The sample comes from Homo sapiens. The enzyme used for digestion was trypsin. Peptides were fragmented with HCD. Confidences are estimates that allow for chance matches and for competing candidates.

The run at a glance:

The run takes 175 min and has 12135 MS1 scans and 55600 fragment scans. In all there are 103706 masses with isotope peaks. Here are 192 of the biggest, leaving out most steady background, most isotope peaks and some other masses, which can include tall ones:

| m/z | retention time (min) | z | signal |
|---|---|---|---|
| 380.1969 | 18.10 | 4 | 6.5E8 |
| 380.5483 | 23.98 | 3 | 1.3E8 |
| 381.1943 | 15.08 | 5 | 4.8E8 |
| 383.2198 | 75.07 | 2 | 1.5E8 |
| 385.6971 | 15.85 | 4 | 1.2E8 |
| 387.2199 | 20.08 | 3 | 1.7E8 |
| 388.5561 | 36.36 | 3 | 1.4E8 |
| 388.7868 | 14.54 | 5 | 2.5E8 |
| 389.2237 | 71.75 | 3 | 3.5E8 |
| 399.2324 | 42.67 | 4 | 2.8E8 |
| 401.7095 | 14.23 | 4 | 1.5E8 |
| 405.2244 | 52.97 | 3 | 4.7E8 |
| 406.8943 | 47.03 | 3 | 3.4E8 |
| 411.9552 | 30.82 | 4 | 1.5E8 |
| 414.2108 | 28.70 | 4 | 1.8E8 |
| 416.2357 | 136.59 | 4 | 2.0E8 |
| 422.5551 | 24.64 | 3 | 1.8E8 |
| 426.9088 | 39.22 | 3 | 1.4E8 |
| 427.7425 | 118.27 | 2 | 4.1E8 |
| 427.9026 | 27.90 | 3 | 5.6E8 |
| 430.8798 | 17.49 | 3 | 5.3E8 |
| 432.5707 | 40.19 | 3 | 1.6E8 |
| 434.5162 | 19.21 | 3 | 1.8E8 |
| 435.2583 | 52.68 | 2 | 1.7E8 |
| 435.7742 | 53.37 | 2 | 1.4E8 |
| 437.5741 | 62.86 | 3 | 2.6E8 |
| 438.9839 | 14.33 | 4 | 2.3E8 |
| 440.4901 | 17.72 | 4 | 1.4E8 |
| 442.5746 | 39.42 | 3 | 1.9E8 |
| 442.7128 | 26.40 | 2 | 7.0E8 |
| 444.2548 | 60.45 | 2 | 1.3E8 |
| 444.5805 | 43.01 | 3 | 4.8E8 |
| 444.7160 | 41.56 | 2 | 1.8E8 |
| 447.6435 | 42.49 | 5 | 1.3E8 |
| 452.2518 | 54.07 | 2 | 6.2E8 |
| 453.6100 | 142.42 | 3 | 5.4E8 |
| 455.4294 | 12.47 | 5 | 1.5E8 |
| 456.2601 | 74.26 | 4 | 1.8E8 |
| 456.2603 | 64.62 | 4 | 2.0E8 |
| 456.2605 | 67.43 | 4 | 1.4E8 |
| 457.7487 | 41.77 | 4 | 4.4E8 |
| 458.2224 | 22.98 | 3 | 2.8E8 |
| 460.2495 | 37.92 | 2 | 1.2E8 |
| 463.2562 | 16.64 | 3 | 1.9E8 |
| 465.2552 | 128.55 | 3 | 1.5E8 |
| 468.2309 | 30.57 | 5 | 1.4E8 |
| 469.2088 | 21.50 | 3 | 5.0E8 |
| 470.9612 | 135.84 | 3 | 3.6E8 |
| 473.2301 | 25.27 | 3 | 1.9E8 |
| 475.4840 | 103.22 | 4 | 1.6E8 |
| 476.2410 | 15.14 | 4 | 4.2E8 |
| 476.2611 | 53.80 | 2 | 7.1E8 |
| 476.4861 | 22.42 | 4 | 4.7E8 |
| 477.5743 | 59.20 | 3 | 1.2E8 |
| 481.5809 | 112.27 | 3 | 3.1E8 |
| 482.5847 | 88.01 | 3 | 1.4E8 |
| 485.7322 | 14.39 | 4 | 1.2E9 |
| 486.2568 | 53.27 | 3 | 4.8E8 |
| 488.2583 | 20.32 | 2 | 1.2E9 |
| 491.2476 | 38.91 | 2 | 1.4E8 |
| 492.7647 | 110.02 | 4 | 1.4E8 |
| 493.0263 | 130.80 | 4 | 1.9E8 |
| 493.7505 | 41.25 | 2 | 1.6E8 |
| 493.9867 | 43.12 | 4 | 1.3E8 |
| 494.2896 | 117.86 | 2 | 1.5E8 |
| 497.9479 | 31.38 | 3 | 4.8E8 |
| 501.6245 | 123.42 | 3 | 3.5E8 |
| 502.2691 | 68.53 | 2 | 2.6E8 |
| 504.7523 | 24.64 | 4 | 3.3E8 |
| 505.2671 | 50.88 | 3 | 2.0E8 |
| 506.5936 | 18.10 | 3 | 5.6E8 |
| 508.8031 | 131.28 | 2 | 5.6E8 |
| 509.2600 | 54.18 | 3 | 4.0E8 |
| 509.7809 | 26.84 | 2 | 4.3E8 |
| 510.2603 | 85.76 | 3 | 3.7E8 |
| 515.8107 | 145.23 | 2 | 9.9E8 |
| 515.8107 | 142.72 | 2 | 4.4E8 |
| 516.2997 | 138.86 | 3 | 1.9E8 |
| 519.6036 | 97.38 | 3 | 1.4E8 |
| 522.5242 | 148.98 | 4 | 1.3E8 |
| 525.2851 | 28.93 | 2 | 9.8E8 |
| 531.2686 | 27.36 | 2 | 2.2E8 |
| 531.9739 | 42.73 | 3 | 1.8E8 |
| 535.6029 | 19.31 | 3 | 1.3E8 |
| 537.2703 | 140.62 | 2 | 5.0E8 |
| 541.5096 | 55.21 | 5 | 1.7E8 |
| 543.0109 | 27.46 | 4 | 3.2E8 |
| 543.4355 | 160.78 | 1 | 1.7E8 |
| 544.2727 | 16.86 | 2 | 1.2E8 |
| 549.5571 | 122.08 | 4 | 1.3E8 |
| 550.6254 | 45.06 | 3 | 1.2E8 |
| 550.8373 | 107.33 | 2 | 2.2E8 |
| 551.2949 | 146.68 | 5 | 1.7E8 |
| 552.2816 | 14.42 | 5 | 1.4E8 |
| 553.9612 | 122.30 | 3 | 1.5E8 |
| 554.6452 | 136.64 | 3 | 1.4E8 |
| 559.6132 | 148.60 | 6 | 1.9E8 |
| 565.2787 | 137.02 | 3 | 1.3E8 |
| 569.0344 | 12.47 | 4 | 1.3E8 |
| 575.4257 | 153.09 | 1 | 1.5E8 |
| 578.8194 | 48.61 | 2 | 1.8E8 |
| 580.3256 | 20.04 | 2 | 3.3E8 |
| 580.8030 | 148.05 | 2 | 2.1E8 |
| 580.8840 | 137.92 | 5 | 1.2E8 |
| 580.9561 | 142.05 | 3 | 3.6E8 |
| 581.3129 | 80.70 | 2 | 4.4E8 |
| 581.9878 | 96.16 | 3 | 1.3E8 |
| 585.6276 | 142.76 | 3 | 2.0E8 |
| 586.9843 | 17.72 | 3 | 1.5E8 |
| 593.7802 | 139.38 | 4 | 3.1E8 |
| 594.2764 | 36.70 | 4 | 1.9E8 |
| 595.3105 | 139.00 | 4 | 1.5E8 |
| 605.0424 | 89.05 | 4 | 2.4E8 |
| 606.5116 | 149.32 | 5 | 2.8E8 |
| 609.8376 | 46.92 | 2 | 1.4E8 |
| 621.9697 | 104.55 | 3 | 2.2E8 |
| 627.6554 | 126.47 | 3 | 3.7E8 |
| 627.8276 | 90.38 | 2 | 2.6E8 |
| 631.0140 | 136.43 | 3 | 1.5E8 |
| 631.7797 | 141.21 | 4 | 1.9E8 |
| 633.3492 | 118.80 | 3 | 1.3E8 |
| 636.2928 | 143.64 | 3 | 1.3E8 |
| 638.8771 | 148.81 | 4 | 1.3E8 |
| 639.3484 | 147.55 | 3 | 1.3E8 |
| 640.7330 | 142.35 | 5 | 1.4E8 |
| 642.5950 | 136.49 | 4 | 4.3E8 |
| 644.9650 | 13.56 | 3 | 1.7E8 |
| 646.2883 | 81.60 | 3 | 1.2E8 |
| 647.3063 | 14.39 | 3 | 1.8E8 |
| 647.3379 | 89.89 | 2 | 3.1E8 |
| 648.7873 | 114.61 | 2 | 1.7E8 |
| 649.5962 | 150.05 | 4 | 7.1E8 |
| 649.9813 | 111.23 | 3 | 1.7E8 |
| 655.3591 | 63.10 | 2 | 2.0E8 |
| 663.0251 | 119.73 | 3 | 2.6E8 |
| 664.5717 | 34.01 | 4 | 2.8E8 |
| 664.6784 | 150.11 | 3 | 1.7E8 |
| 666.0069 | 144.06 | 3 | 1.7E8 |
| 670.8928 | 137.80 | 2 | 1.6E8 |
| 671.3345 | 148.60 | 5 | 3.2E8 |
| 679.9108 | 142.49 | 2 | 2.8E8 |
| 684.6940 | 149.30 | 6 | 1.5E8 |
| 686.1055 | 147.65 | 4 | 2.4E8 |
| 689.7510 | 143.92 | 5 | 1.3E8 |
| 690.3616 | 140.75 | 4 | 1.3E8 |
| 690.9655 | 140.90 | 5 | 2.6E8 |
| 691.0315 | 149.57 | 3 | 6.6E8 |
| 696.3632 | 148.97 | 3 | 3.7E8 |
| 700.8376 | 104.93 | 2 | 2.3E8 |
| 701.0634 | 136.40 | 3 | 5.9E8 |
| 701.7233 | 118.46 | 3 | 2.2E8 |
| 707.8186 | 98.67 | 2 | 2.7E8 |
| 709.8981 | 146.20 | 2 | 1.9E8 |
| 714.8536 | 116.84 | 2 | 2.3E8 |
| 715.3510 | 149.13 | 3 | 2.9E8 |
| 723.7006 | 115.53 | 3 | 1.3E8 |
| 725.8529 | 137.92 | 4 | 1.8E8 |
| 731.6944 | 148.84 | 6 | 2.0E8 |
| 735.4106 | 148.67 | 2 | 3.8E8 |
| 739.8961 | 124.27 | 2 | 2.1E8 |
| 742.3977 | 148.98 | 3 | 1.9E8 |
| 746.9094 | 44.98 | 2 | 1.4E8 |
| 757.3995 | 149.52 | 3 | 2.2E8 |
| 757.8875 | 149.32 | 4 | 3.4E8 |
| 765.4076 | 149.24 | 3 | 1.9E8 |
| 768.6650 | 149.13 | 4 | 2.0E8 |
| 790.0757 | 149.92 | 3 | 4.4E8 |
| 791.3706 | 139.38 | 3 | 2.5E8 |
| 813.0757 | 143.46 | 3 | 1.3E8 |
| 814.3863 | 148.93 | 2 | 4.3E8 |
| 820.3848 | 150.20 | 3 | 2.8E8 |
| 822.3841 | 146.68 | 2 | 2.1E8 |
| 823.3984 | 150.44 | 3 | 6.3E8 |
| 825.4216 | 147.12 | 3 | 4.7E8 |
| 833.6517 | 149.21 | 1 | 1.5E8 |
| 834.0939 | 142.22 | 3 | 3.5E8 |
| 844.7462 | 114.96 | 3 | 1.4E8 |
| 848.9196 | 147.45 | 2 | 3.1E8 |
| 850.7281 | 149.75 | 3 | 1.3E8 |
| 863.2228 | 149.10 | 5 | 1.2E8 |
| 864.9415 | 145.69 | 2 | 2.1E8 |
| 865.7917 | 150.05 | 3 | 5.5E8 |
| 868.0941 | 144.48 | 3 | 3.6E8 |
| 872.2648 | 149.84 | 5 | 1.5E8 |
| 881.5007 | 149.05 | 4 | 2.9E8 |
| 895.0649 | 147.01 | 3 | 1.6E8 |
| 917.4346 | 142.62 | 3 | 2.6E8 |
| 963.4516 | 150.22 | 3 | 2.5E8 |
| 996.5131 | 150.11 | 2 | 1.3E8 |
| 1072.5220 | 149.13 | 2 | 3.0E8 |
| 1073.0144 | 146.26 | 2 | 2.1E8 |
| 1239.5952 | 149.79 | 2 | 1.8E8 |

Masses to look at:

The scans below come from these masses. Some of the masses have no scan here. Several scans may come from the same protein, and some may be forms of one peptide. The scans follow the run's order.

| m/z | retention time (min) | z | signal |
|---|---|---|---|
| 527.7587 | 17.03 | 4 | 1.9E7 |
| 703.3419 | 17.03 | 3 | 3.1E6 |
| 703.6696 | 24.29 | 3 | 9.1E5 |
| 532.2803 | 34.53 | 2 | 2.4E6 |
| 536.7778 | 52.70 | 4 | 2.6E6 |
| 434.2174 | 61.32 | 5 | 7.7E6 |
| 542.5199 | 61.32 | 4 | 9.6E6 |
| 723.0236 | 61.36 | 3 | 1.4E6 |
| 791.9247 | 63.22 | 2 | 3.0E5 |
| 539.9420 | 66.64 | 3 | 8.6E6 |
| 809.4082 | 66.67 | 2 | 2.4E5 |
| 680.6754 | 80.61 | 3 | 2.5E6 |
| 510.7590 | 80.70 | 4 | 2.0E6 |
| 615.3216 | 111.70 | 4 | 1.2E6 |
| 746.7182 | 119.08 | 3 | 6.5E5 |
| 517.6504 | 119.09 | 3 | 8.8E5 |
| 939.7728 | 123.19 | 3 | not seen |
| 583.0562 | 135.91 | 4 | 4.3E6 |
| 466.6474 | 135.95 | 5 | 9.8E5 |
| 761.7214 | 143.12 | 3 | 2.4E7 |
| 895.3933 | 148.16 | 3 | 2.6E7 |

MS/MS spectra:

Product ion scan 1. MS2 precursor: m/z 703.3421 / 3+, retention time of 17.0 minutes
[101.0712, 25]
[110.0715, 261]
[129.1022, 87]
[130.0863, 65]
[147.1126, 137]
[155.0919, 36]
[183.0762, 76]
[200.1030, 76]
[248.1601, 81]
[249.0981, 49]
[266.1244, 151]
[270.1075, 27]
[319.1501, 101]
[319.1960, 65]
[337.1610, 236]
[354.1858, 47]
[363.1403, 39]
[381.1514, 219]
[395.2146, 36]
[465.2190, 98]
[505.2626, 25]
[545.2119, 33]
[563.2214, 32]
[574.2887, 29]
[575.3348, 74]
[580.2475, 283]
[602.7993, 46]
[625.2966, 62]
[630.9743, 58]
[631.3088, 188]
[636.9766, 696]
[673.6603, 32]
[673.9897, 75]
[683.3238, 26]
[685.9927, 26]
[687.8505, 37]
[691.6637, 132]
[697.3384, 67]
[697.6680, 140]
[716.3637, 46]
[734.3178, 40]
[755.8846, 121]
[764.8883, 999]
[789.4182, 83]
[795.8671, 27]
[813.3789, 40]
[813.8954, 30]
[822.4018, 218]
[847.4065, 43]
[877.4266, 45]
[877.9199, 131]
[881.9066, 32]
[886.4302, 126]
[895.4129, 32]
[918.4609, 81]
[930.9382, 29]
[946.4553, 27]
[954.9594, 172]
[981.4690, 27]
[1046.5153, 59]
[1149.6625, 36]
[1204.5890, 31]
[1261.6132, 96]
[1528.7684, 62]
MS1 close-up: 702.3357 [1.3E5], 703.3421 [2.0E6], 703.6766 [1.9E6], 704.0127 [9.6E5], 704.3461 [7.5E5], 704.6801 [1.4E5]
Proposed peptides: {"AQHQDPGLGGTQEGARGEATK": 0.99}
Source protein: DnaJ homolog subfamily B member 2 (DNAJB2, P25686)
Assignments: 147.1126 y(1) +K | 248.1601 y(2) +T | 319.1960 y(3) +A | 505.2626 y(5) +GE | 789.4182 y(8) +GAR | 395.2146 y(8) 2+ | 918.4609 y(9) +E | 1046.5153 y(10) +Q | 574.2887 y(11) 2+ +T | 1204.5890 y(12) +G | 602.7993 y(12) 2+ | 1261.6132 y(13) +G | 631.3088 y(13) 2+ | 687.8505 y(14) 2+ +L | 716.3637 y(15) 2+ +G | 1528.7684 y(16) +P | 764.8883 y(16) 2+ | 822.4018 y(17) 2+ +D | 886.4302 y(18) 2+ +Q | 954.9594 y(19) 2+ +H | 636.9766 y(19) 3+ | 200.1030 b(2) +AQ | 337.1610 b(3) +H | 465.2190 b(4) +Q | 580.2475 b(5) +D | 734.3178 b(7) +PG | 847.4065 b(8) +L | 895.4129 b(18) 2+ | 930.9382 b(19) 2+ +A | 129.1022 y(1)-H2O | 130.0863 y(1)-NH3 | 755.8846 y(16)-H2O 2+ | 813.8954 y(17)-NH3 2+ | 877.4266 y(18)-H2O 2+ | 877.9199 y(18)-NH3 2+ | 946.4553 y(19)-NH3 2+ | 183.0762 b(2)-NH3 | 319.1501 b(3)-H2O | 563.2214 b(5)-NH3 | 697.3384 prec-H2O 3+ | 697.6680 prec-NH3 3+ | 266.1244 int. QH | 270.1075 int. DPG | 381.1514 int. HQD | 101.0712 immonium Q | 110.0715 immonium H

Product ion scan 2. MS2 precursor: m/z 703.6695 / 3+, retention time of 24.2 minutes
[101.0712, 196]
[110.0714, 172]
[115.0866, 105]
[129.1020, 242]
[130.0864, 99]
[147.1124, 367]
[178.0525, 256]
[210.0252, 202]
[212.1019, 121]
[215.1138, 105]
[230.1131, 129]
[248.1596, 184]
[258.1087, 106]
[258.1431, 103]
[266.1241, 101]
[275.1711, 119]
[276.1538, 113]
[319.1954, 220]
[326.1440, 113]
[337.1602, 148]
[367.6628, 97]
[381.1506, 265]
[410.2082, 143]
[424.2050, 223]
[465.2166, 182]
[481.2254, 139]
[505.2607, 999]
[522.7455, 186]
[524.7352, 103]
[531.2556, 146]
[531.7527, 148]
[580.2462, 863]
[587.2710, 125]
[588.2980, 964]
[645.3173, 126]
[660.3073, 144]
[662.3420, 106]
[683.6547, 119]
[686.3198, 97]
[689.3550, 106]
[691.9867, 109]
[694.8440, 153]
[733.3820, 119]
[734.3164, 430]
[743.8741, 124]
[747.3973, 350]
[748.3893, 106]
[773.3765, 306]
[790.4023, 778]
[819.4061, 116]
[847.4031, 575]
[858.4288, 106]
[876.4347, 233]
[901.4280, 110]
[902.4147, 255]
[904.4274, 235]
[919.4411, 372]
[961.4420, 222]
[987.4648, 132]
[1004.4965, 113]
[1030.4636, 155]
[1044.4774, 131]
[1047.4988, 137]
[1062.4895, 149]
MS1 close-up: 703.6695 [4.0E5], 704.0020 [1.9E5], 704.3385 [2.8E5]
Compared with scan 1, this peptide measures about 0.98 Da heavier. Recurring here: that scan's b(4), b(5), b(7), b(8), y(1), y(2), y(3) and y(5). Shifted by that mass: that scan's y(8) to 790.4023, y(9) to 919.4411, y(10) to 1047.4988.
Proposed peptides: {"AQHQDPGLGGTQEGAR[+0.9840]GEATK": 0.90}
Source protein: DnaJ homolog subfamily B member 2 (DNAJB2, P25686)
Assignments: 147.1124 y(1) +K | 248.1596 y(2) +T | 319.1954 y(3) +A | 505.2607 y(5) +GE | 662.3420 y(6) +R[+0.9840] | 733.3820 y(7) +A | 790.4023 y(8) +G | 919.4411 y(9) +E | 1047.4988 y(10) +Q | 337.1602 b(3) +AQH | 465.2166 b(4) +Q | 580.2462 b(5) +D | 734.3164 b(7) +PG | 367.6628 b(7) 2+ | 847.4031 b(8) +L | 424.2050 b(8) 2+ | 904.4274 b(9) +G | 961.4420 b(10) +G | 481.2254 b(10) 2+ | 1062.4895 b(11) +T | 531.7527 b(11) 2+ | 660.3073 b(13) 2+ +QE | 129.1020 y(1)-H2O | 130.0864 y(1)-NH3 | 645.3173 y(6)-NH3 | 773.3765 y(8)-NH3 | 901.4280 y(9)-H2O | 902.4147 y(9)-NH3 | 1030.4636 y(10)-NH3 | 1044.4774 b(11)-H2O | 522.7455 b(11)-H2O 2+ | 587.2710 b(12)-NH3 2+ | 819.4061 a(8) | 876.4347 a(9) | 212.1019 int. TQ-H2O | 215.1138 int. R[+0.9840]G | 230.1131 int. TQ | 258.1087 int. QE | 266.1241 int. QH | 381.1506 int. HQD | 101.0712 immonium Q | 110.0714 immonium H

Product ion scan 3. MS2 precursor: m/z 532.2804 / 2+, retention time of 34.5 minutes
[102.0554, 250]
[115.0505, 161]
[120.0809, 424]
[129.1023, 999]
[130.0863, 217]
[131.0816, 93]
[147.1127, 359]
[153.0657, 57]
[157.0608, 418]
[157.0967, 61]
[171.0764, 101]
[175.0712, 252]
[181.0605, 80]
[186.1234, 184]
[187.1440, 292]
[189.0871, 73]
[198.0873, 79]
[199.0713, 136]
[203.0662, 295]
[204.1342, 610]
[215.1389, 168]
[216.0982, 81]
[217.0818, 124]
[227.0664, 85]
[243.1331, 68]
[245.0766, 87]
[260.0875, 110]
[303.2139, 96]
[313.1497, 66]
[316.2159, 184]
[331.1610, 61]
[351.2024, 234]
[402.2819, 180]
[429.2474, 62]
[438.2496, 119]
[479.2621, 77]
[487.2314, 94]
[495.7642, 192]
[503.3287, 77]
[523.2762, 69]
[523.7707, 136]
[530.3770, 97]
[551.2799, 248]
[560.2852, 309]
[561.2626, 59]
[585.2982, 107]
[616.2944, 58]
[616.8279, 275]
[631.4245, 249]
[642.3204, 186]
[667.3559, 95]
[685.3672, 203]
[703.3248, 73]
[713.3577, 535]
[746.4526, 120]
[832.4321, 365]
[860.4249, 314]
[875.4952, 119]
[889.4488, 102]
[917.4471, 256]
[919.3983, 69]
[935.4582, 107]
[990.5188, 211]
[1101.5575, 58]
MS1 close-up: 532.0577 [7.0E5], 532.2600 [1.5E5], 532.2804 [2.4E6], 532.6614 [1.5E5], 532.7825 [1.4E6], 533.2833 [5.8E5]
Proposed peptides: {"RELGEGAFGK": 0.99}
Source protein: BDNF/NT-3 growth factors receptor (NTRK2, Q16620) (or a close relative)
Assignments: 147.1127 y(1) +K | 204.1342 y(2) +G | 351.2024 y(3) +F | 479.2621 y(5) +GA | 585.2982 b(5) | 642.3204 b(6) +G | 713.3577 b(7) +A | 860.4249 b(8) +F | 917.4471 b(9) +G | 129.1023 y(1)-H2O | 130.0863 y(1)-NH3 | 186.1234 y(2)-H2O | 889.4488 y(9)-H2O | 438.2496 b(4)-H2O | 313.1497 b(6)-NH3 2+ | 685.3672 a(7) | 832.4321 a(8) | 523.2762 prec-H2O 2+ | 523.7707 prec-NH3 2+ | 102.0554 immonium E | 120.0809 immonium F

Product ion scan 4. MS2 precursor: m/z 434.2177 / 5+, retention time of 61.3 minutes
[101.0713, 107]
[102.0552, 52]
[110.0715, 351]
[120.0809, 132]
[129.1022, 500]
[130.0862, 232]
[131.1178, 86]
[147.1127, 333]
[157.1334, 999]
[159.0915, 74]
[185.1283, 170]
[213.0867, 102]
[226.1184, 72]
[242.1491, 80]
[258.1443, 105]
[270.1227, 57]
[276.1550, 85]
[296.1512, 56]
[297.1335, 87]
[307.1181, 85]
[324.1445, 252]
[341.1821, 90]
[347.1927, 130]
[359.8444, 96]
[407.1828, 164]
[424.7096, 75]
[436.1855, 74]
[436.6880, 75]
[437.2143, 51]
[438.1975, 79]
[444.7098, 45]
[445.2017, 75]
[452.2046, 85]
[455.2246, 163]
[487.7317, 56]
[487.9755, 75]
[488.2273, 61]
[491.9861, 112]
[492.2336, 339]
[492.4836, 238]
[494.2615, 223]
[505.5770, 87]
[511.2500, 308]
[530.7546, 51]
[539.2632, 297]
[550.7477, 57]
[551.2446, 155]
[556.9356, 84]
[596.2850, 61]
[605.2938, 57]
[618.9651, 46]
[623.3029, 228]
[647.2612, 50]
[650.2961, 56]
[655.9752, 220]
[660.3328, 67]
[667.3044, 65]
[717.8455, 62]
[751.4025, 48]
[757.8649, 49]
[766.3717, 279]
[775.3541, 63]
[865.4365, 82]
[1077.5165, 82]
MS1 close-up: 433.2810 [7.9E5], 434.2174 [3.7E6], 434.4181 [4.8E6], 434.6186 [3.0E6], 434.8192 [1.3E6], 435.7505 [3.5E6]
Proposed peptides: {"ALQWHPDKNPDNKEFAEK": 0.99}
Source protein: DnaJ homolog subfamily B member 2 (DNAJB2, P25686)
Assignments: 147.1127 y(1) +K | 276.1550 y(2) +E | 347.1927 y(3) +A | 494.2615 y(4) +F | 623.3029 y(5) +E | 751.4025 y(6) +K | 865.4365 y(7) +N | 1077.5165 y(9) +PD | 539.2632 y(9) 2+ | 359.8444 y(9) 3+ | 596.2850 y(10) 2+ +N | 660.3328 y(11) 2+ +K | 717.8455 y(12) 2+ +D | 766.3717 y(13) 2+ +P | 511.2500 y(13) 3+ | 556.9356 y(14) 3+ +H | 618.9651 y(15) 3+ +W | 185.1283 b(2) +AL | 424.7096 b(7) 2+ | 129.1022 y(1)-H2O | 130.0862 y(1)-NH3 | 258.1443 y(2)-H2O | 605.2938 y(5)-H2O | 530.7546 y(9)-NH3 2+ | 757.8649 y(13)-NH3 2+ | 157.1334 a(2) | 213.0867 int. PD | 242.1491 int. LQ | 296.1512 int. WH-CO | 324.1445 int. WH | 341.1821 int. PDK | 452.2046 int. QWH | 455.2246 int. PDKN | 667.3044 int. PDKNPD | 101.0713 immonium Q | 102.0552 immonium E | 110.0715 immonium H | 120.0809 immonium F | 159.0915 immonium W

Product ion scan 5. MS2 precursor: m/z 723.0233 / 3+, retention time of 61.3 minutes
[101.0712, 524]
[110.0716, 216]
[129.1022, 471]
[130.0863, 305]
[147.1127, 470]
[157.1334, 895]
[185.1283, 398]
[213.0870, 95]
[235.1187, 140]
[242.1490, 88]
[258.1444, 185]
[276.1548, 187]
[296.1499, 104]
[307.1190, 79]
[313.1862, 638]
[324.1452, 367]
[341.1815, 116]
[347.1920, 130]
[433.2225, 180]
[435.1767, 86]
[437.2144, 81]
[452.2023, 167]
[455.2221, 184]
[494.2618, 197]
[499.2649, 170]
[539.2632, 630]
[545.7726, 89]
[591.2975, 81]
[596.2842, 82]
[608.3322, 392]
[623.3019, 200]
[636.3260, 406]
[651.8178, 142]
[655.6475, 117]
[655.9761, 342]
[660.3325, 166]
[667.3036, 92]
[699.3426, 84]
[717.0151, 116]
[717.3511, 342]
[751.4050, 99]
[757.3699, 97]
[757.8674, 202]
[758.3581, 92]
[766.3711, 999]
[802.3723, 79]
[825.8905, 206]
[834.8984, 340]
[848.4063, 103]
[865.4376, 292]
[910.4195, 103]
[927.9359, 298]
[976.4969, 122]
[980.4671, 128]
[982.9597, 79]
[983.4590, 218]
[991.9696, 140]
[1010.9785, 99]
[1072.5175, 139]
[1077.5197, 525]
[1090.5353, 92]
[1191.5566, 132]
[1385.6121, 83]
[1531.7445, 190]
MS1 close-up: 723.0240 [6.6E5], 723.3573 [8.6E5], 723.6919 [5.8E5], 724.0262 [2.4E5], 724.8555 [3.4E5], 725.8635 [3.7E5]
The same neutral mass as scan 4, in a different charge state and at about the same time. Shared peaks include that scan's y(4), y(5), y(7), y(9), y(9) 2+, y(10) 2+, y(11) 2+ and y(13) 2+.
Proposed peptides: {"ALQWHPDKNPDNKEFAEK": 0.99}
Source protein: DnaJ homolog subfamily B member 2 (DNAJB2, P25686)
Assignments: 147.1127 y(1) +K | 276.1548 y(2) +E | 347.1920 y(3) +A | 494.2618 y(4) +F | 623.3019 y(5) +E | 865.4376 y(7) +NK | 433.2225 y(7) 2+ | 980.4671 y(8) +D | 1077.5197 y(9) +P | 539.2632 y(9) 2+ | 1191.5566 y(10) +N | 596.2842 y(10) 2+ | 660.3325 y(11) 2+ +K | 1531.7445 y(13) +PD | 766.3711 y(13) 2+ | 834.8984 y(14) 2+ +H | 927.9359 y(15) 2+ +W | 991.9696 y(16) 2+ +Q | 699.3426 y(17) 3+ +L | 185.1283 b(2) +AL | 313.1862 b(3) +Q | 499.2649 b(4) +W | 636.3260 b(5) +H | 848.4063 b(7) +PD | 976.4969 b(8) +K | 1090.5353 b(9) +N | 545.7726 b(9) 2+ | 651.8178 b(11) 2+ +PD | 1010.9785 b(17) 2+ | 129.1022 y(1)-H2O | 130.0863 y(1)-NH3 | 258.1444 y(2)-H2O | 757.3699 y(13)-H2O 2+ | 825.8905 y(14)-H2O 2+ | 982.9597 y(16)-H2O 2+ | 983.4590 y(16)-NH3 2+ | 157.1334 a(2) | 608.3322 a(5) | 717.0151 prec-H2O 3+ | 717.3511 prec-NH3 3+ | 213.0870 int. PD | 235.1187 int. HP | 242.1490 int. LQ | 296.1499 int. WH-CO | 324.1452 int. WH | 341.1815 int. PDK | 452.2023 int. QWH | 455.2221 int. PDKN | 667.3036 int. PDKNPD | 101.0712 immonium Q | 110.0716 immonium H

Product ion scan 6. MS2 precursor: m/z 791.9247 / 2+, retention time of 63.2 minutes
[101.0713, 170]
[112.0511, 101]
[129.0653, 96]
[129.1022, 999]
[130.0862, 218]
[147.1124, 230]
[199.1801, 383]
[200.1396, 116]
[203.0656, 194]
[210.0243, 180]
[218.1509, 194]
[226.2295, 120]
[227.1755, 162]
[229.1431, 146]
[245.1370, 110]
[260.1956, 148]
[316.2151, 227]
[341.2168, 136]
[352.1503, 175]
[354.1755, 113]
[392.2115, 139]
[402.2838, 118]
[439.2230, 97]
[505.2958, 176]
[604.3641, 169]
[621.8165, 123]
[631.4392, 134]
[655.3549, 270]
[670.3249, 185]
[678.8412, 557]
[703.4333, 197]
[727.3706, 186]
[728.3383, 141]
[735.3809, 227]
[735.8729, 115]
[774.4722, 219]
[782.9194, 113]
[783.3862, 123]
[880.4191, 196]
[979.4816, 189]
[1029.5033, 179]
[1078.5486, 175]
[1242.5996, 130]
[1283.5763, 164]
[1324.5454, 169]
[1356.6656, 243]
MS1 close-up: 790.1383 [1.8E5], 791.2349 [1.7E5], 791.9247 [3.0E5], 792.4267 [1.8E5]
Proposed peptides: {"ILNSDEHAVVISSAK": 0.99}
Source protein: Diacylglycerol kinase eta (DGKH, Q86XP1)
Assignments: 147.1124 y(1) +K | 218.1509 y(2) +A | 392.2115 y(4) +SS | 505.2958 y(5) +I | 604.3641 y(6) +V | 703.4333 y(7) +V | 774.4722 y(8) +A | 621.8165 y(12) 2+ | 1356.6656 y(13) +N | 678.8412 y(13) 2+ | 735.3809 y(14) 2+ +L | 227.1755 b(2) +IL | 341.2168 b(3) +N | 880.4191 b(8) | 979.4816 b(9) +V | 1078.5486 b(10) +V | 129.1022 y(1)-H2O | 130.0862 y(1)-NH3 | 200.1396 y(2)-H2O | 670.3249 y(13)-NH3 2+ | 199.1801 a(2) | 782.9194 prec-H2O 2+ | 203.0656 int. SD

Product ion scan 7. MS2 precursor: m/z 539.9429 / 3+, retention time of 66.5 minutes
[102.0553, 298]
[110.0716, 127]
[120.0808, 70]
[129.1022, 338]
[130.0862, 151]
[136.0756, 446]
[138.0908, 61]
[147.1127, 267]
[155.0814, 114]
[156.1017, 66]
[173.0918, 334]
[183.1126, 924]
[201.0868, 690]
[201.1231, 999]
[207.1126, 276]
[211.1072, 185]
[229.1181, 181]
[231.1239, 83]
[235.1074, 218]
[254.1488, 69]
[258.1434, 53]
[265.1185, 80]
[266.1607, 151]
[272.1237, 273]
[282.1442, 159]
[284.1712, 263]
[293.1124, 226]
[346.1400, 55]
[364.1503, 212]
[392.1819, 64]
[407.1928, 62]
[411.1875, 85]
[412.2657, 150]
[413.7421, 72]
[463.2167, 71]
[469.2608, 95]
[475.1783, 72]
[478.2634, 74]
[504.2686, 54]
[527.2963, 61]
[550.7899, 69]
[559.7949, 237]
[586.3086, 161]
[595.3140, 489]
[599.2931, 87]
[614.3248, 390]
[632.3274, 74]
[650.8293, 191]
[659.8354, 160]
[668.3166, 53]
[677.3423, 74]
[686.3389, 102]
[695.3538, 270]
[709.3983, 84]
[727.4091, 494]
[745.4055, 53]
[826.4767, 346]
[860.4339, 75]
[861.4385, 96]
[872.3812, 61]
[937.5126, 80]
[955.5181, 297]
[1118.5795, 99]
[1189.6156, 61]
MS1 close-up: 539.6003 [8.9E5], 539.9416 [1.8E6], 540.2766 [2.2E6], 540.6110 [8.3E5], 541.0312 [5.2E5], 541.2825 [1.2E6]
Proposed peptides: {"EVAEAYEVLSDKHK": 0.99}
Source protein: DnaJ homolog subfamily B member 2 (DNAJB2, P25686)
Assignments: 147.1127 y(1) +K | 284.1712 y(2) +H | 412.2657 y(3) +K | 527.2963 y(4) +D | 614.3248 y(5) +S | 727.4091 y(6) +L | 826.4767 y(7) +V | 413.7421 y(7) 2+ | 955.5181 y(8) +E | 478.2634 y(8) 2+ | 1118.5795 y(9) +Y | 559.7949 y(9) 2+ | 1189.6156 y(10) +A | 595.3140 y(10) 2+ | 659.8354 y(11) 2+ +E | 695.3538 y(12) 2+ +A | 229.1181 b(2) +EV | 129.1022 y(1)-H2O | 130.0862 y(1)-NH3 | 266.1607 y(2)-H2O | 709.3983 y(6)-H2O | 937.5126 y(8)-H2O | 469.2608 y(8)-H2O 2+ | 550.7899 y(9)-H2O 2+ | 586.3086 y(10)-H2O 2+ | 650.8293 y(11)-H2O 2+ | 211.1072 b(2)-H2O | 282.1442 b(3)-H2O | 411.1875 b(4)-H2O | 102.0553 a(1) | 201.1231 a(2) | 173.0918 int. AE-CO | 201.0868 int. AE | 207.1126 int. AY-CO | 235.1074 int. AY | 265.1185 int. YE-CO | 272.1237 int. AEA | 293.1124 int. YE | 346.1400 int. EAY-H2O | 364.1503 int. EAY | 392.1819 int. YEV | 463.2167 int. AYEV | 110.0716 immonium H | 136.0756 immonium Y

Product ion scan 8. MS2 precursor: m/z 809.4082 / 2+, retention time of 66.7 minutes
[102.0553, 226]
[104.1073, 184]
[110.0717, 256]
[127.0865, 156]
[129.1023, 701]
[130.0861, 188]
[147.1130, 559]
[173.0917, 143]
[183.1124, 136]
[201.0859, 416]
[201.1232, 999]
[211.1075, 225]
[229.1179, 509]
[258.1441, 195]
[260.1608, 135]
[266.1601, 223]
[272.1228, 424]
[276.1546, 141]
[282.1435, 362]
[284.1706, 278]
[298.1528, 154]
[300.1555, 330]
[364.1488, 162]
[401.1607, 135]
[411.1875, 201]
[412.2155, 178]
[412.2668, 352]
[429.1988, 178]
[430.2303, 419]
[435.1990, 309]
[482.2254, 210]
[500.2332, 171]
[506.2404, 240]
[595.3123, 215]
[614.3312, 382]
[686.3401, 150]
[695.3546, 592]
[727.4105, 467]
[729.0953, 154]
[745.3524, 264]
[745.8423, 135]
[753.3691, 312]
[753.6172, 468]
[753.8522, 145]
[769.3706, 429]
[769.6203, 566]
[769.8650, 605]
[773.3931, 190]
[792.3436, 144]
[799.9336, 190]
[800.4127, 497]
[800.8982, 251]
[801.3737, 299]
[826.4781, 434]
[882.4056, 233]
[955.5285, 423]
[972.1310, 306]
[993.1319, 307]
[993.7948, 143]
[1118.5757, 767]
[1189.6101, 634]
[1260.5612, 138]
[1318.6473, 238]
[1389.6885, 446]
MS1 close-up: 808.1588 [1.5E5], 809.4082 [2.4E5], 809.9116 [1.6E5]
Same neutral mass as scan 7, at another charge and at about the same time. Shared peaks include that scan's y(5), y(6), y(7), y(8), y(9), y(10), y(10) 2+ and y(12) 2+.
Proposed peptides: {"EVAEAYEVLSDKHK": 0.99}
Source protein: DnaJ homolog subfamily B member 2 (DNAJB2, P25686)
Assignments: 147.1130 y(1) +K | 284.1706 y(2) +H | 412.2668 y(3) +K | 614.3312 y(5) +SD | 727.4105 y(6) +L | 826.4781 y(7) +V | 955.5285 y(8) +E | 1118.5757 y(9) +Y | 1189.6101 y(10) +A | 595.3123 y(10) 2+ | 1318.6473 y(11) +E | 1389.6885 y(12) +A | 695.3546 y(12) 2+ | 229.1179 b(2) +EV | 300.1555 b(3) +A | 429.1988 b(4) +E | 500.2332 b(5) +A | 792.3436 b(7) +YE | 129.1023 y(1)-H2O | 130.0861 y(1)-NH3 | 266.1601 y(2)-H2O | 686.3401 y(12)-H2O 2+ | 211.1075 b(2)-H2O | 282.1435 b(3)-H2O | 411.1875 b(4)-H2O | 482.2254 b(5)-H2O | 102.0553 a(1) | 201.1232 a(2) | 800.4127 prec-H2O 2+ | 800.8982 prec-NH3 2+ | 173.0917 int. AE-CO | 201.0859 int. AE | 272.1228 int. AEA | 364.1488 int. EAY | 110.0717 immonium H

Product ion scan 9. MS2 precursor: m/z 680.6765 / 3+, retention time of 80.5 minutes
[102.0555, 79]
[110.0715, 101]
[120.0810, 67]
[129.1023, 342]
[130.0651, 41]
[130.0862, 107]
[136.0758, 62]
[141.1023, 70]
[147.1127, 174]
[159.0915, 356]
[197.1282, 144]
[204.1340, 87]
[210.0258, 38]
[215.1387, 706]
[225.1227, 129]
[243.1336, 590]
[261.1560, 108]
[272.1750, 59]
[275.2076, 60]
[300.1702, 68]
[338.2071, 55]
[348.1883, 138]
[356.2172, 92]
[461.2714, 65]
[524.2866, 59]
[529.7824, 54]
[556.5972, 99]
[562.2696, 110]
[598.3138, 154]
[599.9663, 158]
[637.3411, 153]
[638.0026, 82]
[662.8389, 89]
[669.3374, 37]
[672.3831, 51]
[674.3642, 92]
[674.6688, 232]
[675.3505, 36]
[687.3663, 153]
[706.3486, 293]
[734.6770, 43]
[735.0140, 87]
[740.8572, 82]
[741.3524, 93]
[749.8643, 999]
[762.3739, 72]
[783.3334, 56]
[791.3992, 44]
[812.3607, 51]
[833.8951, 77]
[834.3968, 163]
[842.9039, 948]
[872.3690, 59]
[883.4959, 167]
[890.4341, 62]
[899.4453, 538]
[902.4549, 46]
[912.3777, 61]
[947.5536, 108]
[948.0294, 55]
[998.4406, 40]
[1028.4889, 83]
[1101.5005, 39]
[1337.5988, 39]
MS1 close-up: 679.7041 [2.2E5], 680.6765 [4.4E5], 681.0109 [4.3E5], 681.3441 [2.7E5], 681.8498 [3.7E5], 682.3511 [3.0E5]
Proposed peptides: {"ELLWSSEHRSQPELSGGK": 0.99}
Source protein: PEX5-related protein (PEX5L, Q8IYB4)
Assignments: 147.1127 y(1) +K | 204.1340 y(2) +G | 261.1560 y(3) +G | 348.1883 y(4) +S | 461.2714 y(5) +L | 687.3663 y(7) +PE | 902.4549 y(9) +SQ | 529.7824 y(10) 2+ +R | 598.3138 y(11) 2+ +H | 662.8389 y(12) 2+ +E | 706.3486 y(13) 2+ +S | 749.8643 y(14) 2+ +S | 842.9039 y(15) 2+ +W | 562.2696 y(15) 3+ | 899.4453 y(16) 2+ +L | 599.9663 y(16) 3+ | 243.1336 b(2) +EL | 356.2172 b(3) +L | 890.4341 b(15) 2+ | 129.1023 y(1)-H2O | 130.0862 y(1)-NH3 | 740.8572 y(14)-H2O 2+ | 741.3524 y(14)-NH3 2+ | 833.8951 y(15)-H2O 2+ | 834.3968 y(15)-NH3 2+ | 225.1227 b(2)-H2O | 338.2071 b(3)-H2O | 524.2866 b(4)-H2O | 102.0555 a(1) | 215.1387 a(2) | 674.6688 prec-H2O 3+ | 272.1750 int. LW-CO | 300.1702 int. LW | 110.0715 immonium H | 159.0915 immonium W

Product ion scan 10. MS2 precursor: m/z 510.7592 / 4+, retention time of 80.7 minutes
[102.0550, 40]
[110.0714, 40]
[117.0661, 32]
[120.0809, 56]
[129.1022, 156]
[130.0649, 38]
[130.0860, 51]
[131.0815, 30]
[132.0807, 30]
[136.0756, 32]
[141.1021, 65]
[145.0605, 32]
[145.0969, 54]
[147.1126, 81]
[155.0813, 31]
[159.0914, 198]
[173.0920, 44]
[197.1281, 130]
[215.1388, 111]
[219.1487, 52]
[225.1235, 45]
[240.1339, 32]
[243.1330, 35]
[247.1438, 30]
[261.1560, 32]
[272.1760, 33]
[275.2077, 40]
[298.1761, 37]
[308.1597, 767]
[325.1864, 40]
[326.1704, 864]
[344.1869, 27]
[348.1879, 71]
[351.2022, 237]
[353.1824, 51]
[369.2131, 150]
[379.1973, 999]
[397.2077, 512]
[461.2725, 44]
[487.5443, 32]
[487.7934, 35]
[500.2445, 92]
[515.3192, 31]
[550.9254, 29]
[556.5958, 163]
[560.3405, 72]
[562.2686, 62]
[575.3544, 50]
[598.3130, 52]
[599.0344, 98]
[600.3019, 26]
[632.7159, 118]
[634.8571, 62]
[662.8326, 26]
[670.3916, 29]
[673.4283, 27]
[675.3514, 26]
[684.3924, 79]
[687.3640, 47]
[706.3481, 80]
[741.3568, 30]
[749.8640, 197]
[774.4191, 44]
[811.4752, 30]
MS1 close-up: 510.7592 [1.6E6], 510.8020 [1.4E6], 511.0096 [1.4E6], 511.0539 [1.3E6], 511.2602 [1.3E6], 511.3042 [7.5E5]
Same neutral mass as scan 9, in a different charge state and at about the same time. Recurring here: that scan's y(4), y(5), y(7), y(11) 2+, y(12) 2+, y(13) 2+, y(14) 2+ and y(15) 3+.
Proposed peptides: {"ELLWSSEHRSQPELSGGK": 0.99}
Source protein: PEX5-related protein (PEX5L, Q8IYB4)
Assignments: 147.1126 y(1) +K | 261.1560 y(3) +GG | 131.0815 y(3) 2+ | 348.1879 y(4) +S | 461.2725 y(5) +L | 687.3640 y(7) +PE | 344.1869 y(7) 2+ | 598.3130 y(11) 2+ | 662.8326 y(12) 2+ +E | 706.3481 y(13) 2+ +S | 749.8640 y(14) 2+ +S | 500.2445 y(14) 3+ | 562.2686 y(15) 3+ +W | 243.1330 b(2) +EL | 129.1022 y(1)-H2O | 130.0860 y(1)-NH3 | 741.3568 y(14)-NH3 2+ | 225.1235 b(2)-H2O | 102.0550 a(1) | 215.1388 a(2) | 110.0714 immonium H | 159.0914 immonium W

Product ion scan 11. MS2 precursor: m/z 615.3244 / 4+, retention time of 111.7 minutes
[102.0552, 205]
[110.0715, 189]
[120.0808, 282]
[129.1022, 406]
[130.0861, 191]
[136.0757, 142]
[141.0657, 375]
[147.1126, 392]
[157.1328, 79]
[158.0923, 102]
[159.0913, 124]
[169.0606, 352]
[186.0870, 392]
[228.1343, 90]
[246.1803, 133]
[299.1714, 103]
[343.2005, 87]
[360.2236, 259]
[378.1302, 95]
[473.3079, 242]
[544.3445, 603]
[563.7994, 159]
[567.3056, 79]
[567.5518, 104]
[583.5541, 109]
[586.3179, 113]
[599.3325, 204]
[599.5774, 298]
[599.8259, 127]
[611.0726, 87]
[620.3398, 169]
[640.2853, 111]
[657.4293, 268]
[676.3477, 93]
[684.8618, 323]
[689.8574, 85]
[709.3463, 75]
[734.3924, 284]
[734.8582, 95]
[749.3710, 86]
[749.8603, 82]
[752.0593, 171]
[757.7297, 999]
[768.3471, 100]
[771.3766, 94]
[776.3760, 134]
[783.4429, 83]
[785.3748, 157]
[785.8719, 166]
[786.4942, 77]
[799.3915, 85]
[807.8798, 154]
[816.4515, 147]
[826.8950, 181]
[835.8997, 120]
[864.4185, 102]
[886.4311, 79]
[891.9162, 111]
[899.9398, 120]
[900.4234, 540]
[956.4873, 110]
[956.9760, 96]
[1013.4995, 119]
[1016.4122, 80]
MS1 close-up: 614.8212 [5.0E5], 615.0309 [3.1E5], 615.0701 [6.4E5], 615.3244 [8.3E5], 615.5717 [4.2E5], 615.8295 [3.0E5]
Proposed peptides: {"ANPRC[+57.0215]PESLTRDTATEIAINVK at M+2": 0.90}
Source protein: Diacylglycerol kinase eta (DGKH, Q86XP1)
Assignments: 147.1126 y(1) +K | 246.1803 y(2) +V | 360.2236 y(3) +N | 473.3079 y(4) +I | 544.3445 y(5) +A | 657.4293 y(6) +I | 816.4515 y(15) 2+ | 757.7297 y(20) 3+ | 186.0870 b(2) +AN | 749.8603 b(13) 2+ | 785.3748 b(14) 2+ +A | 835.8997 b(15) 2+ +T | 900.4234 b(16) 2+ +E | 129.1022 y(1)-H2O | 130.0861 y(1)-NH3 | 343.2005 y(3)-NH3 | 169.0606 b(2)-NH3 | 776.3760 b(14)-H2O 2+ | 826.8950 b(15)-H2O 2+ | 158.0923 a(2) | 228.1343 int. IN | 299.1714 int. AIN | 640.2853 int. PRC[+57.0215]PE | 102.0552 immonium E | 785.8719 b(14) 2+ isotope

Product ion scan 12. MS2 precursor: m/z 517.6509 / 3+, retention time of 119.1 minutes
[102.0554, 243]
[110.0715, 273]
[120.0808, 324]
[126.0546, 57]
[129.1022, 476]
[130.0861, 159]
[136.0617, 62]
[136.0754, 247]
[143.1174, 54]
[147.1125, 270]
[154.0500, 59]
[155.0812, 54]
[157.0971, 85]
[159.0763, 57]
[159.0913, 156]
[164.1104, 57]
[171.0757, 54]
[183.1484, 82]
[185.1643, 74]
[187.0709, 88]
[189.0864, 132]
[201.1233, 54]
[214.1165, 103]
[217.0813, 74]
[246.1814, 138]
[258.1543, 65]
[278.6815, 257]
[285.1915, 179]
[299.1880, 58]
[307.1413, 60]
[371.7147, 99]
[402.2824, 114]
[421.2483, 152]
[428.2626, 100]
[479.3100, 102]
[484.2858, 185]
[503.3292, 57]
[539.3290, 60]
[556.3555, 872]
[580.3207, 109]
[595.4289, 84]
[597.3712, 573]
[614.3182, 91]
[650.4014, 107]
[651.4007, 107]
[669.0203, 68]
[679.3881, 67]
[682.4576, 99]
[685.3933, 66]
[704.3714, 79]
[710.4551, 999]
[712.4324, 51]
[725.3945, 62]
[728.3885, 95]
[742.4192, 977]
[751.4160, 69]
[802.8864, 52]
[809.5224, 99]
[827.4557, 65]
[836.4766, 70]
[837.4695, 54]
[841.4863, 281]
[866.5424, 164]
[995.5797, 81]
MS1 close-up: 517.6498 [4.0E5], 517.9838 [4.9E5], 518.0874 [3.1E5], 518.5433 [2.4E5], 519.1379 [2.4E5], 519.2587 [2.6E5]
Proposed peptides: {"DVRILLVGEPRVGK": 0.99}
Source protein: Mitochondrial Rho GTPase 1 (RHOT1, Q8IXI2)
Assignments: 147.1125 y(1) +K | 556.3555 y(5) | 278.6815 y(5) 2+ | 685.3933 y(6) +E | 742.4192 y(7) +G | 371.7147 y(7) 2+ | 841.4863 y(8) +V | 421.2483 y(8) 2+ | 479.3100 y(13) 3+ | 484.2858 b(4) | 597.3712 b(5) +L | 299.1880 b(5) 2+ | 710.4551 b(6) +L | 809.5224 b(7) +V | 866.5424 b(8) +G | 995.5797 b(9) +E | 129.1022 y(1)-H2O | 130.0861 y(1)-NH3 | 285.1915 y(3)-H2O | 539.3290 y(5)-NH3 | 725.3945 y(7)-NH3 | 682.4576 a(6) | 157.0971 int. VG | 159.0763 int. GE-CO | 187.0709 int. GE | 102.0554 immonium E

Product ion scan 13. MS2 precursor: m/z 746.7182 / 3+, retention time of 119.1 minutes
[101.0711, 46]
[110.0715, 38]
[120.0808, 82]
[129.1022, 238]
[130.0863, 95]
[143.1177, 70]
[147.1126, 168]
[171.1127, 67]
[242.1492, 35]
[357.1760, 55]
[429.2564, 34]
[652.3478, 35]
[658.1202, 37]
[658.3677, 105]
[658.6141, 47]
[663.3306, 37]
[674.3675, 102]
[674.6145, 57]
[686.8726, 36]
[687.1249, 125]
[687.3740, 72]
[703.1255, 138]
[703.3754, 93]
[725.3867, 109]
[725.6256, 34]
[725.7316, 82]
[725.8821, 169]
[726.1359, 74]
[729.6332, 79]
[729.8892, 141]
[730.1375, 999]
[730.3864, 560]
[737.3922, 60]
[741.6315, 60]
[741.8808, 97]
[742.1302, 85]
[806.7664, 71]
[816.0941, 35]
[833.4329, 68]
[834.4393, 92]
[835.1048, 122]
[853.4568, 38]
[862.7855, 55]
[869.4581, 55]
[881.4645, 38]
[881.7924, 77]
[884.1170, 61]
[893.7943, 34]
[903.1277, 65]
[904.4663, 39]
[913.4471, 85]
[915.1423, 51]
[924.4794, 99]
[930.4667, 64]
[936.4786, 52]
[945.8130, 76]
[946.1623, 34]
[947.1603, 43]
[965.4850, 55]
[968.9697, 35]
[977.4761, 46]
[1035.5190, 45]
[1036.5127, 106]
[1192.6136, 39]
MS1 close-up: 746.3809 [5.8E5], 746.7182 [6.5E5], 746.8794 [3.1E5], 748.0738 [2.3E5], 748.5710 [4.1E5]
Proposed peptides: {"AVLQSMSGRDGNITGIQQFSK at M+1": 0.85}
Source protein: Chromodomain-helicase-DNA-binding protein 8 (CHD8, Q9HCK8)
Assignments: 147.1126 y(1) +K | 913.4471 y(17) 2+ | 977.4761 y(18) 2+ +Q | 171.1127 b(2) +AV | 129.1022 y(1)-H2O | 130.0863 y(1)-NH3 | 968.9697 y(18)-NH3 2+ | 143.1177 a(2) | 101.0711 immonium Q | 120.0808 immonium F

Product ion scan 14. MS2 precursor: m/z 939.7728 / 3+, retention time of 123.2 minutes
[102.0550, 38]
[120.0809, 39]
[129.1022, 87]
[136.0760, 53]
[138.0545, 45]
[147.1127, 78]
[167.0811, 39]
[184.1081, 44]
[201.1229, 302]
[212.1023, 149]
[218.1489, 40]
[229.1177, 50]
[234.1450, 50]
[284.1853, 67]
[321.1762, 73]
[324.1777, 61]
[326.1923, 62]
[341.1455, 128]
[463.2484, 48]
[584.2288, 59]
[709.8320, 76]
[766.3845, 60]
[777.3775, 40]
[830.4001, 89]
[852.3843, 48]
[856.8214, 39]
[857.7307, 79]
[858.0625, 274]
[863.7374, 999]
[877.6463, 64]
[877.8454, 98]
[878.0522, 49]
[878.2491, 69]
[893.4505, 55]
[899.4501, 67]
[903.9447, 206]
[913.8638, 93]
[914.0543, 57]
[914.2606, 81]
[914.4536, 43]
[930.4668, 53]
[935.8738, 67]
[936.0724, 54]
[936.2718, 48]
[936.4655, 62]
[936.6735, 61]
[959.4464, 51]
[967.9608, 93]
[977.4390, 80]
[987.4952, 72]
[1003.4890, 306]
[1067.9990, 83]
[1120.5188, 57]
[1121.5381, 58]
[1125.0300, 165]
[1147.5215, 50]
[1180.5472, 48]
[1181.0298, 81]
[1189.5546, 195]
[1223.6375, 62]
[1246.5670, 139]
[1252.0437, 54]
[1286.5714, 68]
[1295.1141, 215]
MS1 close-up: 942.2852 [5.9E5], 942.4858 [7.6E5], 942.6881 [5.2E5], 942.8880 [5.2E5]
Proposed peptides: {"DIPNENEAQFQIRDC[+57.0215]PLNAEAASSK": 0.99}
Source protein: AP-1 complex subunit beta-1 (AP1B1, Q10567)
Assignments: 147.1127 y(1) +K | 234.1450 y(2) +S | 321.1762 y(3) +S | 463.2484 y(5) +AA | 777.3775 y(8) +NAE | 987.4952 y(10) +PL | 1147.5215 y(11) +C[+57.0215] | 709.8320 y(13) 2+ +RD | 766.3845 y(14) 2+ +I | 830.4001 y(15) 2+ +Q | 903.9447 y(16) 2+ +F | 967.9608 y(17) 2+ +Q | 1003.4890 y(18) 2+ +A | 1067.9990 y(19) 2+ +E | 1125.0300 y(20) 2+ +N | 1189.5546 y(21) 2+ +E | 1246.5670 y(22) 2+ +N | 1295.1141 y(23) 2+ +P | 863.7374 y(23) 3+ | 229.1177 b(2) +DI | 1286.5714 b(11) | 129.1022 y(1)-H2O | 959.4464 y(17)-NH3 2+ | 1180.5472 y(21)-H2O 2+ | 1181.0298 y(21)-NH3 2+ | 201.1229 a(2) | 184.1081 int. PN-CO | 212.1023 int. PN | 341.1455 int. PNE | 584.2288 int. PNENE | 102.0550 immonium E | 120.0809 immonium F

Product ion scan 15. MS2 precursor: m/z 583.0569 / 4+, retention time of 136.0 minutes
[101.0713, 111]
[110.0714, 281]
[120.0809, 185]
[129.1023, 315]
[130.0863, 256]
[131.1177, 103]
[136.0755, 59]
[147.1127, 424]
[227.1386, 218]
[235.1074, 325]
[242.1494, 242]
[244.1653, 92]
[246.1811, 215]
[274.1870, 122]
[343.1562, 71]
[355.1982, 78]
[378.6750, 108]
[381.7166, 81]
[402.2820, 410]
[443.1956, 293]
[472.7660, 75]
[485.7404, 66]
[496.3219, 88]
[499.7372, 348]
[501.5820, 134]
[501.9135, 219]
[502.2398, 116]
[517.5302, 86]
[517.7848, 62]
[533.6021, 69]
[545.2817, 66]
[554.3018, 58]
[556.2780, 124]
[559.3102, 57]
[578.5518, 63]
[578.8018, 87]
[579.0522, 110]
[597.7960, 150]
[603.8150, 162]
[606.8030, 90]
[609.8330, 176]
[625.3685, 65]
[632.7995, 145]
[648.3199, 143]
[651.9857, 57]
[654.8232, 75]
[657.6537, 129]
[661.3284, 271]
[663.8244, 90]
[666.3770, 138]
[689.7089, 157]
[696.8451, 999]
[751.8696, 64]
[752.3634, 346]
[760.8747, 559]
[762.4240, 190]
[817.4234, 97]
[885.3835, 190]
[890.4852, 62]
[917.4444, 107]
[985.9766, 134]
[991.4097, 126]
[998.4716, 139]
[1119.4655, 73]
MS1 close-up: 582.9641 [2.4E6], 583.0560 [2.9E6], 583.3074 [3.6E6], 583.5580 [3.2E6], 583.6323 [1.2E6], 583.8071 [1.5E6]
Proposed peptides: {"DFHREAELLTNLQHEHIVK": 0.99}
Source protein: BDNF/NT-3 growth factors receptor (NTRK2, Q16620)
Assignments: 147.1127 y(1) +K | 246.1811 y(2) +V | 496.3219 y(4) +HI | 625.3685 y(5) +E | 762.4240 y(6) +H | 381.7166 y(6) 2+ | 890.4852 y(7) +Q | 559.3102 y(9) 2+ +NL | 609.8330 y(10) 2+ +T | 666.3770 y(11) 2+ +L | 689.7089 y(17) 3+ | 517.5302 y(17) 4+ | 554.3018 y(18) 4+ +F | 343.1562 b(5) 2+ | 378.6750 b(6) 2+ +A | 885.3835 b(7) +E | 443.1956 b(7) 2+ | 998.4716 b(8) +L | 499.7372 b(8) 2+ | 556.2780 b(9) 2+ +L | 606.8030 b(10) 2+ +T | 663.8244 b(11) 2+ +N | 917.4444 b(15) 2+ | 985.9766 b(16) 2+ +H | 657.6537 b(16) 3+ | 129.1023 y(1)-H2O | 130.0863 y(1)-NH3 | 597.7960 b(10)-H2O 2+ | 654.8232 b(11)-H2O 2+ | 235.1074 a(2) | 578.5518 prec-H2O 4+ | 578.8018 prec-NH3 4+ | 242.1494 int. LQ | 101.0713 immonium Q | 110.0714 immonium H | 120.0809 immonium F | 517.7848 y(17) 4+ isotope | 579.0522 prec-NH3 4+ isotope

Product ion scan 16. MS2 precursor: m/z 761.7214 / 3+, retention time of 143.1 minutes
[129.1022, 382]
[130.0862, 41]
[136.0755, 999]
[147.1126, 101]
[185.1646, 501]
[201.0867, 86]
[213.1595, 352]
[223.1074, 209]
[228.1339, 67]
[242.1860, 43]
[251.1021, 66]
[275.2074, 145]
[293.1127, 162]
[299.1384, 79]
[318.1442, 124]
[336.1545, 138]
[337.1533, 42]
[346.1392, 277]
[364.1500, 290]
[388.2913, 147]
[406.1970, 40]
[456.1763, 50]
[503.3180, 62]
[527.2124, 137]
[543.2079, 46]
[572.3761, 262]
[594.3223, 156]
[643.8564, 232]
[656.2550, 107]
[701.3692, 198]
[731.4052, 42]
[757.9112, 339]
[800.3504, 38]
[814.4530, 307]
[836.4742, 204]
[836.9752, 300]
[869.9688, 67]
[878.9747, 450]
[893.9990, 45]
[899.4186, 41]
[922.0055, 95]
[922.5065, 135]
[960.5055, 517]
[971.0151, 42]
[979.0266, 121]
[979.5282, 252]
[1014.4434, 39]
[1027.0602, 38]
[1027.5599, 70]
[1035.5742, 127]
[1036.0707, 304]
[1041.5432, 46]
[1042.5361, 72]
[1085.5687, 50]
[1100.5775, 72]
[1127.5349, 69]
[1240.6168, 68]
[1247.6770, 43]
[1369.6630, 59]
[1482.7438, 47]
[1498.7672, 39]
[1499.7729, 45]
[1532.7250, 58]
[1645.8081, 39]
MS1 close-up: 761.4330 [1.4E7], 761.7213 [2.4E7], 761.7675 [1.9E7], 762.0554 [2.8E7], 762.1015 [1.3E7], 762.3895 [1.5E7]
Proposed peptides: {"[+42.0106]-ASYYEILDVPRSASADDIKK": 0.99}
Source protein: DnaJ homolog subfamily B member 2 (DNAJB2, P25686)
Assignments: 147.1126 y(1) +K | 275.2074 y(2) +K | 388.2913 y(3) +I | 503.3180 y(4) +D | 594.3223 y(11) 2+ | 643.8564 y(12) 2+ +V | 701.3692 y(13) 2+ +D | 757.9112 y(14) 2+ +L | 814.4530 y(15) 2+ +I | 878.9747 y(16) 2+ +E | 960.5055 y(17) 2+ +Y | 201.0867 b(2) +[+42.0106]-AS | 364.1500 b(3) +Y | 527.2124 b(4) +Y | 656.2550 b(5) +E | 129.1022 y(1)-H2O | 130.0862 y(1)-NH3 | 869.9688 y(16)-H2O 2+ | 346.1392 b(3)-H2O | 336.1545 a(3) | 223.1074 int. SY-CO | 242.1860 int. IK | 251.1021 int. SY | 293.1127 int. YE | 406.1970 int. YEI | 456.1763 int. YYE | 543.2079 int. SYYE | 136.0755 immonium Y

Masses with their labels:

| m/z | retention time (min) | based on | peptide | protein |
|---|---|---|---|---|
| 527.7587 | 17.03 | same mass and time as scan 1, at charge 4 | AQHQDPGLGGTQEGARGEATK | DNAJB2 |
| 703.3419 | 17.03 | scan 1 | AQHQDPGLGGTQEGARGEATK | DNAJB2 |
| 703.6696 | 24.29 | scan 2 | AQHQDPGLGGTQEGAR[+0.9840]GEATK | DNAJB2 |
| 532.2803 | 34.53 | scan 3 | RELGEGAFGK | NTRK2 (or a close relative) |
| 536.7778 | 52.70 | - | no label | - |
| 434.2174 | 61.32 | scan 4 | ALQWHPDKNPDNKEFAEK | DNAJB2 |
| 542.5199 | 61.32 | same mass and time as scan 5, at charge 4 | ALQWHPDKNPDNKEFAEK | DNAJB2 |
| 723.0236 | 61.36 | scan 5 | ALQWHPDKNPDNKEFAEK | DNAJB2 |
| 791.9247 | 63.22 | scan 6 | ILNSDEHAVVISSAK | DGKH |
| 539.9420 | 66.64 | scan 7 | EVAEAYEVLSDKHK | DNAJB2 |
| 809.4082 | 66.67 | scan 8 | EVAEAYEVLSDKHK | DNAJB2 |
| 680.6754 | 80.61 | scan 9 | ELLWSSEHRSQPELSGGK | PEX5L |
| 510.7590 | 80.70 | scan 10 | ELLWSSEHRSQPELSGGK | PEX5L |
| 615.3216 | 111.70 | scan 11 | ANPRC[+57.0215]PESLTRDTATEIAINVK at M+2 | DGKH |
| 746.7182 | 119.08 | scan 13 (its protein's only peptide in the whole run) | AVLQSMSGRDGNITGIQQFSK at M+1 | CHD8 (rests on one peptide) |
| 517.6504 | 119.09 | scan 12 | DVRILLVGEPRVGK | RHOT1 |
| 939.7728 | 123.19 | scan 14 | DIPNENEAQFQIRDC[+57.0215]PLNAEAASSK | AP1B1 |
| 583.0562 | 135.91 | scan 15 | DFHREAELLTNLQHEHIVK | NTRK2 |
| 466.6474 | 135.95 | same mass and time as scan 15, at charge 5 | DFHREAELLTNLQHEHIVK | NTRK2 |
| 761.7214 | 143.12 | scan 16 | [+42.0106]-ASYYEILDVPRSASADDIKK | DNAJB2 |
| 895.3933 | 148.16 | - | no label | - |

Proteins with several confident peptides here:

- Scans 1, 2, 4, 5, 7, 8 and 16: 4 peptides of DnaJ homolog subfamily B member 2 (DNAJB2, P25686). These scans cover residues 2-21, 27-44, 48-61 and 289-309 of its 324 residues.
- Scans 3 and 15: 2 peptides of BDNF/NT-3 growth factors receptor (NTRK2, Q16620). These scans cover residues 542-551 and 584-602 of its 822 residues. 1 of the peptides could also come from a close relative.
- Scans 6 and 11: 2 peptides of Diacylglycerol kinase eta (DGKH, Q86XP1). These scans cover residues 499-513 and 1034-1055 of its 1220 residues.